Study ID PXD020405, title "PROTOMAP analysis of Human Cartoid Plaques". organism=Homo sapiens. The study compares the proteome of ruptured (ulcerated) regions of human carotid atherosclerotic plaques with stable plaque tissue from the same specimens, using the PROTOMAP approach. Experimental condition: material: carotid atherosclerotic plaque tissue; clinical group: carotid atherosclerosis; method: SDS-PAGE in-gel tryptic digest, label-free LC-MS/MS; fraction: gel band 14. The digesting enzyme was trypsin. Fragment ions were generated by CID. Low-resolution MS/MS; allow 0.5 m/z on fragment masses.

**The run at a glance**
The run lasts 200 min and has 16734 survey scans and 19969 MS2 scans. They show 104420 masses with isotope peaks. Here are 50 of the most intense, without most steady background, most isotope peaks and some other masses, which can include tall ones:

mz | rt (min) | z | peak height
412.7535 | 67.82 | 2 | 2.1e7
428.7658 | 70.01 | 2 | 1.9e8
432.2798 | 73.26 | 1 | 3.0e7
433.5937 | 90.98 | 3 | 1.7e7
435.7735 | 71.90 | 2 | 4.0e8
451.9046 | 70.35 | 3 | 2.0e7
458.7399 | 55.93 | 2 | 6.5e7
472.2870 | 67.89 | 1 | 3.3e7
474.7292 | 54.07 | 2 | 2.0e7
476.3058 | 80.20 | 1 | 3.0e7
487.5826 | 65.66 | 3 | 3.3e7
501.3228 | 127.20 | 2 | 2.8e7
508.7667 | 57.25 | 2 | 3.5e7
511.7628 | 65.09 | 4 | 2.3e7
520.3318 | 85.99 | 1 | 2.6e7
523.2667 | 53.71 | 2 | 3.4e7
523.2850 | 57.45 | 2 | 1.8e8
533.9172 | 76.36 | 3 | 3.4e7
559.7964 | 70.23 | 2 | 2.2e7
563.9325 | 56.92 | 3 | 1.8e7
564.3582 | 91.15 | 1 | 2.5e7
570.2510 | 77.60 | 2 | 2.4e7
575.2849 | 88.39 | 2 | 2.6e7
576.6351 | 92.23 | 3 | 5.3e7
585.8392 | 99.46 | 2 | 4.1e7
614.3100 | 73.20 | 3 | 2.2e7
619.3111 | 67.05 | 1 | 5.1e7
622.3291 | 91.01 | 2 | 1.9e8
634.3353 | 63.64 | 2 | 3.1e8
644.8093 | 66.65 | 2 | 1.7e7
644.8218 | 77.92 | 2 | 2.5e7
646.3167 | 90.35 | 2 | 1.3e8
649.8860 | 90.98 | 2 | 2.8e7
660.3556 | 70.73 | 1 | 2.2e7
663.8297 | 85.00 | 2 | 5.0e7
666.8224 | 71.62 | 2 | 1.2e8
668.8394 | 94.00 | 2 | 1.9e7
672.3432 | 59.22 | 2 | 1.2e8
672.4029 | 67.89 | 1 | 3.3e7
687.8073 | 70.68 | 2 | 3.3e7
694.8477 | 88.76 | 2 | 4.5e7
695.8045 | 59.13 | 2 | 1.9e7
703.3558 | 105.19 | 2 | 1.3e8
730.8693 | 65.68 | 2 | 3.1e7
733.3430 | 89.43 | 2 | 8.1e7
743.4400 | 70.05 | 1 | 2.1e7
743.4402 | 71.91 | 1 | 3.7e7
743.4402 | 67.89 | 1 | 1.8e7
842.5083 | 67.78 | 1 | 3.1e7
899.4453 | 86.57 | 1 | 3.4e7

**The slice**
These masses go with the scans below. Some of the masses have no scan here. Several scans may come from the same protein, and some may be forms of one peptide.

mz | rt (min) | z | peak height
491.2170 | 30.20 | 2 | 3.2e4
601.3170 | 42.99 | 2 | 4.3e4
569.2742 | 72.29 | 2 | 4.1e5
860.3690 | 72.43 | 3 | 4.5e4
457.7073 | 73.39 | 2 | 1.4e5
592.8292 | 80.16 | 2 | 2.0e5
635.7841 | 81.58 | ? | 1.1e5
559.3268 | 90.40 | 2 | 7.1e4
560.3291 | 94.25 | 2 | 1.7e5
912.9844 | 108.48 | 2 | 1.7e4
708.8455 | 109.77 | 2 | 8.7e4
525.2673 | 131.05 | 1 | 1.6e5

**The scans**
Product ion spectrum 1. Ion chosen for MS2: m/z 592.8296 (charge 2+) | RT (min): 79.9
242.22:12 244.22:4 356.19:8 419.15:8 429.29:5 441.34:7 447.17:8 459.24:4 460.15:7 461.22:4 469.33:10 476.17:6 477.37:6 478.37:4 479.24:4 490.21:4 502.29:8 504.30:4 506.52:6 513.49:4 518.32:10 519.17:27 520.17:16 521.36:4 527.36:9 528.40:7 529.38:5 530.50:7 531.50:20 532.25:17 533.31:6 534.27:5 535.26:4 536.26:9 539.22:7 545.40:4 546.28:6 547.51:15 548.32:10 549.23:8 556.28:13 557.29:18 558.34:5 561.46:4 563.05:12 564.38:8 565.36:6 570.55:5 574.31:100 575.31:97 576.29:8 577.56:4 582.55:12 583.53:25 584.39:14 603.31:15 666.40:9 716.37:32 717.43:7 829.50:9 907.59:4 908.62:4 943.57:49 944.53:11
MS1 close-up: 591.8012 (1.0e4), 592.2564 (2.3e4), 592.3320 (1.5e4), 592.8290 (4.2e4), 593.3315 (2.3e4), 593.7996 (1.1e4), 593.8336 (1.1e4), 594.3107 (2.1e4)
Fragment assignments: 242.22 = b2, 244.22 = y2, 441.34 = a4, 469.33 = b4, 502.29 = y4, 527.36 = y9-H2O^2, 536.26 = y9^2, 564.38 = b5-H2O, 582.55 = b5, 603.31 = y5, 666.40 = b6-NH3, 716.37 = y6, 717.43 = y6 13C, 829.50 = y7, 943.57 = y8, 944.53 = y8 13C
Putative peptide: IQNILTEEPK [0.99]
Source protein: Serum paraoxonase/arylesterase 1 (PON1, P27169)

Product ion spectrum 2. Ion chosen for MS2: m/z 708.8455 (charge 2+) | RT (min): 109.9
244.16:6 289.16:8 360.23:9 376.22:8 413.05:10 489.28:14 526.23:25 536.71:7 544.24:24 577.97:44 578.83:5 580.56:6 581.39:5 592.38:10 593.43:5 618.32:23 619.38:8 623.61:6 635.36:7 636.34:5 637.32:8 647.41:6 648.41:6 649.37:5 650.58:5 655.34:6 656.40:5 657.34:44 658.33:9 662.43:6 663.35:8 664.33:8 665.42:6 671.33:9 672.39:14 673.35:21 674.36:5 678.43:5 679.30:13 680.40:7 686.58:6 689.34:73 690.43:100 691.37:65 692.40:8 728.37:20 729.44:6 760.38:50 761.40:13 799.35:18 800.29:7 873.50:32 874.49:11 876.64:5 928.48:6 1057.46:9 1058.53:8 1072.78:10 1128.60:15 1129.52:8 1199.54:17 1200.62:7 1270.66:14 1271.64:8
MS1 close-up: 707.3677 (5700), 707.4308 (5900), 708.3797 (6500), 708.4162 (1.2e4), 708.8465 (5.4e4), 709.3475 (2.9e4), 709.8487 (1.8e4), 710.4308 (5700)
Fragment assignments: 289.16 = y3, 360.23 = y4, 413.05 = b4-H2O, 489.28 = y5, 526.23 = b5-H2O, 544.24 = b5, 618.32 = y6, 619.38 = y6 13C, 657.34 = b6, 658.33 = b6 13C, 671.33 = y7-H2O, 672.39 = y7-NH3, 689.34 = y7, 728.37 = b7, 729.44 = b7 13C, 760.38 = y8, 761.40 = y8 13C, 799.35 = b8, 800.29 = b8 13C, 873.50 = y9, 874.49 = y9 13C, 928.48 = b9, 1057.46 = b10, 1128.60 = b11, 1129.52 = b11 13C, 1199.54 = b12, 1200.62 = b12 13C, 1270.66 = b13, 1271.64 = b13 13C
Putative peptide: [+27.9949]-AEDSLLAAEEAAAK [0.85]
Source protein: Isoform 6 of Tropomyosin alpha-1 chain (TPM1, P09493-6)

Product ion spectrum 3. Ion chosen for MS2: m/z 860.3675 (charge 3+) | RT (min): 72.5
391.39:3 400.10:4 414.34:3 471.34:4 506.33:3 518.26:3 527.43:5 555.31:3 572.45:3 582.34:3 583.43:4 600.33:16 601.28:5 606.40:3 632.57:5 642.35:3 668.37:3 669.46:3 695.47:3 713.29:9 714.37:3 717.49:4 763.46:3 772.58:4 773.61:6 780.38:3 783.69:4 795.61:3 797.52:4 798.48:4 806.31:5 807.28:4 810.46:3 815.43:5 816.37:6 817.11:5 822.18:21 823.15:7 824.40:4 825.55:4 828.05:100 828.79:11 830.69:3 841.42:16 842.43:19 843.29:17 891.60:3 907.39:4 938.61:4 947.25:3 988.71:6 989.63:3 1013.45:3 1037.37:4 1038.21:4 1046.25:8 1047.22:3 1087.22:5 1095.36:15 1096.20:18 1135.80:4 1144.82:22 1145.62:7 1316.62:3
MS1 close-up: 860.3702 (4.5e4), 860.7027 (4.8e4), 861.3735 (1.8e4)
Fragment assignments: 506.33 = b4, 583.43 = y10-H3PO4^2, 606.40 = y5, 669.46 = b5, 780.38 = b6-H2O, 798.48 = b6, 822.18 = b14-NH3^2 or y7-H3PO4, 828.05 = precursor-H3PO4^3, 842.43 = y15-H3PO4^2, 891.60 = y15^2, 938.61 = b16-H3PO4^2, 1013.45 = b8, 1046.25 = y18-H3PO4^2 or b18-H3PO4^2, 1095.36 = b18^2 or y18^2, 1144.82 = y19^2, 1316.62 = b11
Putative peptide: YKVDYESQSTDTQNFS[+79.9663]SESKR [0.45] / YKVDYESQSTDTQNFSSES[+79.9663]KR [0.30] / YKVDYESQSTDTQNFSS[+79.9663]ESKR [0.20]
Source protein: Insulin-like growth factor-binding protein 3 (IGFBP3, P17936)

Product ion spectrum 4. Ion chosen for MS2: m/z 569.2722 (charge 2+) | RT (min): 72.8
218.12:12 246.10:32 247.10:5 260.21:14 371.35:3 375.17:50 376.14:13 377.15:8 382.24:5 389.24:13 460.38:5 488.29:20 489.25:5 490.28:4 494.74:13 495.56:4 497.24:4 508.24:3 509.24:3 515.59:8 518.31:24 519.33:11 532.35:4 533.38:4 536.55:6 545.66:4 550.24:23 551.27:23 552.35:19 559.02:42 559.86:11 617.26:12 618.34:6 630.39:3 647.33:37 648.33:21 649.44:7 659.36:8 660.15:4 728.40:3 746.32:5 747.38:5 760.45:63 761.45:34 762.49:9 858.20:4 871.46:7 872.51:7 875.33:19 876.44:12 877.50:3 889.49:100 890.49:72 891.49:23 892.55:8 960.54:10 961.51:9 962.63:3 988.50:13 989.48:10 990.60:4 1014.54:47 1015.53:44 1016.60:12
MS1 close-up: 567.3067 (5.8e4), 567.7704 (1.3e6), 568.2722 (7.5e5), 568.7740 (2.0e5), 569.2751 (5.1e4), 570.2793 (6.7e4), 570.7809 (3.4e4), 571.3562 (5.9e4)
Fragment assignments: 260.21 = y2, 371.35 = y3-H2O, 389.24 = y3, 488.29 = y4, 489.25 = y4 13C, 559.02 = precursor-H2O^2, 617.26 = y5, 618.34 = y5 13C, 728.40 = y6-H2O, 746.32 = y6, 875.33 = y7, 988.50 = y8-H2O
Putative peptide: EMEEQ[+0.9840]VEIK with an M+2 precursor [0.30] / M[+15.9949]PPFC[+57.0215]RNAK with an M+1 precursor [0.25]
Source protein: Ecotropic viral integration site 5 protein homolog (EVI5, O60447), if the peptide is right

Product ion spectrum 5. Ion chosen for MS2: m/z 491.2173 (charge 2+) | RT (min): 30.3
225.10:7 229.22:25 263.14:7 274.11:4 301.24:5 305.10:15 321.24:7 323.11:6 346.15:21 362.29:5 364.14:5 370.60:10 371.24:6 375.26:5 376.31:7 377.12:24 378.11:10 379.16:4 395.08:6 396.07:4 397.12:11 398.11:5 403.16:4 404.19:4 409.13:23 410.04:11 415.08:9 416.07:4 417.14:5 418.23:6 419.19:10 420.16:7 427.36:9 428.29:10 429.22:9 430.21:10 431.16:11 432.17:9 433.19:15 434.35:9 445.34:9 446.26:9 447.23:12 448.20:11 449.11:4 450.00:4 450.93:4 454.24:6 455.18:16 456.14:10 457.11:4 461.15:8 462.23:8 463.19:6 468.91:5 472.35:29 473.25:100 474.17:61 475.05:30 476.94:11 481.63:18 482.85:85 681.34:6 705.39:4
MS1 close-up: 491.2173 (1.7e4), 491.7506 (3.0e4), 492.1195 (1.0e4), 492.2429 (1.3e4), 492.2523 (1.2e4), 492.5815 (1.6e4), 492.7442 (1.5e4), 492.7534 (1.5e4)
Fragment assignments: 377.12 = y3 or b3-H2O, 395.08 = b3
Putative peptide: M[+15.9949]C[+57.0215]SLPMAR [0.75]
Source protein: Interleukin-1 family member 10 (IL1F10, Q8WWZ1), if the peptide is right

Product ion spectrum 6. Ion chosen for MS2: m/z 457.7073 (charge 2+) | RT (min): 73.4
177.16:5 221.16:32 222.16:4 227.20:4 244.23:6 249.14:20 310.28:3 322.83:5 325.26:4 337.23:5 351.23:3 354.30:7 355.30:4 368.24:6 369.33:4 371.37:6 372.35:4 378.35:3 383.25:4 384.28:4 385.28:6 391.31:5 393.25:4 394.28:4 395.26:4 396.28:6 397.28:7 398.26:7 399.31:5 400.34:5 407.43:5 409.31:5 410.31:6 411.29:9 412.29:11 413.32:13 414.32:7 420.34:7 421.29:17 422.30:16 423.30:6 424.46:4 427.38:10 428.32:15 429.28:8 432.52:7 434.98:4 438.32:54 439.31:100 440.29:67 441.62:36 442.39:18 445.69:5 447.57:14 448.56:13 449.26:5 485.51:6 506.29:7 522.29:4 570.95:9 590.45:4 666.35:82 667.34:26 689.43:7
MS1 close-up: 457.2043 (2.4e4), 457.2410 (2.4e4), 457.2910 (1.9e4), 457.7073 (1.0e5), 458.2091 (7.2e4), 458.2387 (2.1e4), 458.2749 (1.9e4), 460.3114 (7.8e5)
Fragment assignments: 221.16 = a2, 244.23 = y2, 249.14 = b2, 368.24 = a3, 391.31 = y3, 396.28 = b3, 506.29 = b4-H2O, 666.35 = y5, 667.34 = y5 13C
Putative peptide: M[+15.9949]TFQM[+15.9949]PK [0.95]
Source protein: Myozenin-1 (MYOZ1, Q9NP98)

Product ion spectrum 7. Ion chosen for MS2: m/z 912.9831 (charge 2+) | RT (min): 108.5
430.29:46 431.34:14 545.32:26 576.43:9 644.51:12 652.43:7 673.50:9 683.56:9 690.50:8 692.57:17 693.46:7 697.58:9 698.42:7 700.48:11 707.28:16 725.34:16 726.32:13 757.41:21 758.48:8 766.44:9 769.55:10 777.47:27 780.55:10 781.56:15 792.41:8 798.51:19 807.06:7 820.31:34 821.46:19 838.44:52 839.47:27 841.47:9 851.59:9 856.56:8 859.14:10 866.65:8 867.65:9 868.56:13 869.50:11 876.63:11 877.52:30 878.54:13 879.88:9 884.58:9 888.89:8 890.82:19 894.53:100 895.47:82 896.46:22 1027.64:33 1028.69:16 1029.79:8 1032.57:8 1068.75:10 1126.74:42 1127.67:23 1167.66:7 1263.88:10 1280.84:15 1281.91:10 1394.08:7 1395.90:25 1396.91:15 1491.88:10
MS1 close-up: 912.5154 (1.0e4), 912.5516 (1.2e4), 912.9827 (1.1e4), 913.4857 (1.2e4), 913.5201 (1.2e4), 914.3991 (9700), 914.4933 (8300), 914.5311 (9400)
Fragment assignments: 430.29 = y4, 431.34 = y4 13C, 545.32 = y5, 644.51 = y6, 697.58 = y14^2, 757.41 = y7, 758.48 = y7 13C, 769.55 = y16^2, 780.55 = b8-H2O, 798.51 = b8, 856.56 = y8, 1027.64 = y10, 1028.69 = y10 13C, 1068.75 = b11, 1126.74 = y11, 1127.67 = y11 13C, 1280.84 = b13, 1281.91 = b13 13C, 1395.90 = b14, 1396.91 = b14 13C
Putative peptide: LC[+71.0371]SGPGIVGNVLVDPSAR [0.75]
Source protein: Mannose-1-phosphate guanylyltransferase catalytic subunit beta (GMPPB, Q9Y5P6), if the peptide is right

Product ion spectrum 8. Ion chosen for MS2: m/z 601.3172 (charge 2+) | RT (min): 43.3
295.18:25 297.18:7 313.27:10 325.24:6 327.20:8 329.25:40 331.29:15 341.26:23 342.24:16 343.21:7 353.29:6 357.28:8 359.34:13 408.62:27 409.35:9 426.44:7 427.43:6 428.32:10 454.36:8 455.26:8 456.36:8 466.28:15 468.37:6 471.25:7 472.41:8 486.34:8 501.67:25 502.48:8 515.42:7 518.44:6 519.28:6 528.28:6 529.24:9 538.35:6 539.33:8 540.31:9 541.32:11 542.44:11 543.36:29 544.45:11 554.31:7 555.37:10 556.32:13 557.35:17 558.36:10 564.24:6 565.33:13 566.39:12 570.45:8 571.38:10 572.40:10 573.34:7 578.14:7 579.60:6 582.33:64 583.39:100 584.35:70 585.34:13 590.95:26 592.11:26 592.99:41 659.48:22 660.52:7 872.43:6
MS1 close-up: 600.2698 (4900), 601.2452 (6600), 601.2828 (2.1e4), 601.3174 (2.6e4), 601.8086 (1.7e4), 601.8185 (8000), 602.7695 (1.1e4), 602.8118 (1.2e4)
Fragment assignments: no assignments
Putative peptide: no confident match

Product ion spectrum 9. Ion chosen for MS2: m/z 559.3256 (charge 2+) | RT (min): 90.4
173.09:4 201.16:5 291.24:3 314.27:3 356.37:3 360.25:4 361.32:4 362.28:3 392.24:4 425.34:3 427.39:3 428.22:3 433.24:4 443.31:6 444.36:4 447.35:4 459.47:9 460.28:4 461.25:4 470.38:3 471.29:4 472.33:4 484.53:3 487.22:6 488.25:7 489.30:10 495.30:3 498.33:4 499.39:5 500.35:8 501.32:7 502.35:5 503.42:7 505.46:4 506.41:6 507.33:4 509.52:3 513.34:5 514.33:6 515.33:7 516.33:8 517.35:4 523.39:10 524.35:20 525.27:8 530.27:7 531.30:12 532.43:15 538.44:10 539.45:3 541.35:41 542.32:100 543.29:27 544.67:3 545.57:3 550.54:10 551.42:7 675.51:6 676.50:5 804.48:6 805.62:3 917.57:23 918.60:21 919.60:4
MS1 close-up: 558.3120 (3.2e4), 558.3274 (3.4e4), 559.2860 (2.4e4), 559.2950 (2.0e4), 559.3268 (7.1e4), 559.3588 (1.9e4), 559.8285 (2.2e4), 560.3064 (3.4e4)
Fragment assignments: 173.09 = a2, 201.16 = b2, 291.24 = y3, 314.27 = b3, 392.24 = y4, 425.34 = b4-H2O, 443.31 = b4, 459.47 = y9^2, 487.22 = y5-H2O, 488.25 = y5-NH3, 538.44 = b5-H2O, 539.45 = b5-H2O 13C, 550.54 = precursor-H2O^2, 675.51 = y7, 804.48 = y8, 805.62 = y8 13C, 917.57 = y9
Putative peptide: TVLELGITGSK [0.99]
Source protein: Serum paraoxonase/arylesterase 1 (PON1, P27169)

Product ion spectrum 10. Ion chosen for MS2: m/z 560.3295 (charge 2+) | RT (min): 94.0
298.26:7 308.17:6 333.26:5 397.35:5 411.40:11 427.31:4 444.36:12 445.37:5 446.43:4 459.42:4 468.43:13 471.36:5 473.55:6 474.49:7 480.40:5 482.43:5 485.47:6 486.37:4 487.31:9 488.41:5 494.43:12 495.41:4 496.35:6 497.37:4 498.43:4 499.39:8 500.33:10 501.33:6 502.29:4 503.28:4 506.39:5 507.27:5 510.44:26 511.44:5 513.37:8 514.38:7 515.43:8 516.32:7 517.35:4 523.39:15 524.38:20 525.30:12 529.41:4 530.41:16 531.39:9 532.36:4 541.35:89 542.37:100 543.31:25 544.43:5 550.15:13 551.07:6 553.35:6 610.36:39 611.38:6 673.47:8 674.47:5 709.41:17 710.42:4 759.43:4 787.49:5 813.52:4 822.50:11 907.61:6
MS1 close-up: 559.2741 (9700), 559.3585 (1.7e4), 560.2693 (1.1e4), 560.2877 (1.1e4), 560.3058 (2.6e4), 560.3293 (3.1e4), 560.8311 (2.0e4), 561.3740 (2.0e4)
Fragment assignments: 298.26 = b3, 333.26 = y3, 411.40 = b4, 468.43 = y9^2, 482.43 = a5, 496.35 = y4, 510.44 = b5, 511.44 = b5 13C, 553.35 = y5, 610.36 = y6, 611.38 = y6 13C, 709.41 = y7, 710.42 = y7 13C, 787.49 = b8, 822.50 = y8
Putative peptide: ALILVGGYGTR [0.99]
Source protein: Mannose-1-phosphate guanylyltransferase catalytic subunit beta (GMPPB, Q9Y5P6)

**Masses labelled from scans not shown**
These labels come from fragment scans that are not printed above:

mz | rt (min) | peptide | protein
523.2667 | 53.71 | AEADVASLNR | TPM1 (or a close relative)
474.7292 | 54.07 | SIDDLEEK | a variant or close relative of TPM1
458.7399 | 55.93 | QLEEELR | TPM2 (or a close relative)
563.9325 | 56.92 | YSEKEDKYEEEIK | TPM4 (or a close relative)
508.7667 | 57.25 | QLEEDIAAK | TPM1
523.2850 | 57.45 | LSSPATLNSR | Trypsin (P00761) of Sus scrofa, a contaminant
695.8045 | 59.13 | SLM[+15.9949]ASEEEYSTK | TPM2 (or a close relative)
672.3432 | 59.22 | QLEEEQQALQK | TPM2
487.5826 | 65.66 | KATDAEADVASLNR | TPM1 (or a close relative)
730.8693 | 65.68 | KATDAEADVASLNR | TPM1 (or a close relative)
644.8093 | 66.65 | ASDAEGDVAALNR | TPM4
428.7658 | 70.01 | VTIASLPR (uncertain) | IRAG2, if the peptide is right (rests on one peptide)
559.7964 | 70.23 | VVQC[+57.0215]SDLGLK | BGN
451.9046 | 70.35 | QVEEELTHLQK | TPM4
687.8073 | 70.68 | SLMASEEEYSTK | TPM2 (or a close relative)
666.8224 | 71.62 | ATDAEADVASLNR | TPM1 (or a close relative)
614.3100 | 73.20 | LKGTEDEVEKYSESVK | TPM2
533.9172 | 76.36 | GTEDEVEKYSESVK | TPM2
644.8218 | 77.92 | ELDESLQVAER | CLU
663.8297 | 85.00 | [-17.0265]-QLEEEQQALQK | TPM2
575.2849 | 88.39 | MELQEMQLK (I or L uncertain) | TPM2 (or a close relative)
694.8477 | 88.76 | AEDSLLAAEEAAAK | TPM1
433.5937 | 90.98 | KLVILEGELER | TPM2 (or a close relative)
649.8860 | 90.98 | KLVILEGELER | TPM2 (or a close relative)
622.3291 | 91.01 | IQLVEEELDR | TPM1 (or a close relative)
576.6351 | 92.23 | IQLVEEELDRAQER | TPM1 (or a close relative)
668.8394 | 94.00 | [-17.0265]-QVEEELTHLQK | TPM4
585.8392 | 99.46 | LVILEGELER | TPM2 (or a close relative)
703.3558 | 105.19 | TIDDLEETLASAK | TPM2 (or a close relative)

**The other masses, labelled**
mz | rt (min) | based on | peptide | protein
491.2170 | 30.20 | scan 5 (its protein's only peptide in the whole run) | M[+15.9949]C[+57.0215]SLPMAR (uncertain) | IL1F10, if the peptide is right (rests on one peptide)
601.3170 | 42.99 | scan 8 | unlabelled | -
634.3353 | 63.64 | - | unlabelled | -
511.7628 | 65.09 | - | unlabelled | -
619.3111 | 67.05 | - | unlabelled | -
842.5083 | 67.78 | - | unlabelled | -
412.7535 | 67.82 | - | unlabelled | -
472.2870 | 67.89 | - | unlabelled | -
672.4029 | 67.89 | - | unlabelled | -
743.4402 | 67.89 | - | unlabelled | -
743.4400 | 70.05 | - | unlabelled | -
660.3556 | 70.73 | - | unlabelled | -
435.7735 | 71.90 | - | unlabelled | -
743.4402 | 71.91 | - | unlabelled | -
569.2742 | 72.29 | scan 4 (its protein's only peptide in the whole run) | EMEEQ[+0.9840]VEIK with an M+2 precursor (only a guess) | EVI5, if the peptide is right (rests on one peptide)
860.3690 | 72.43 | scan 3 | YKVDYESQSTDTQNFS[+79.9663]SESKR (site uncertain) | IGFBP3
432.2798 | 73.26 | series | likely a PEG-type polymer or detergent, in a series with steps of C2H4O | -
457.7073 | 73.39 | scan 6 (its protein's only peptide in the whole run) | M[+15.9949]TFQM[+15.9949]PK | MYOZ1 (rests on one peptide)
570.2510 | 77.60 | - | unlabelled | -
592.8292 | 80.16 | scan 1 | IQNILTEEPK | PON1
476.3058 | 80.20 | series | likely a PEG-type polymer or detergent, in a series with steps of C2H4O | -
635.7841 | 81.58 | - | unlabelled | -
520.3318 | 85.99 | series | likely a PEG-type polymer or detergent, in a series with steps of C2H4O | -
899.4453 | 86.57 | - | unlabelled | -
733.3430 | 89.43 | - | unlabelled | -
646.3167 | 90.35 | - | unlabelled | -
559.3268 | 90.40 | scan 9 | TVLELGITGSK | PON1
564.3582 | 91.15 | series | likely a PEG-type polymer or detergent, in a series with steps of C2H4O | -
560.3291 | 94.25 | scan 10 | ALILVGGYGTR | GMPPB
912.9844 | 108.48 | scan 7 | LC[+71.0371]SGPGIVGNVLVDPSAR (uncertain) | GMPPB, if the peptide is right
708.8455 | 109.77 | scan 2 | [+27.9949]-AEDSLLAAEEAAAK | TPM1
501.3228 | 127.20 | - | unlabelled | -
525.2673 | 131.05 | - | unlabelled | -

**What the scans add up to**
- Scans 1 and 9: 2 peptides of Serum paraoxonase/arylesterase 1 (PON1, P27169). These scans cover residues 96-106 and 307-316 of its 355 residues.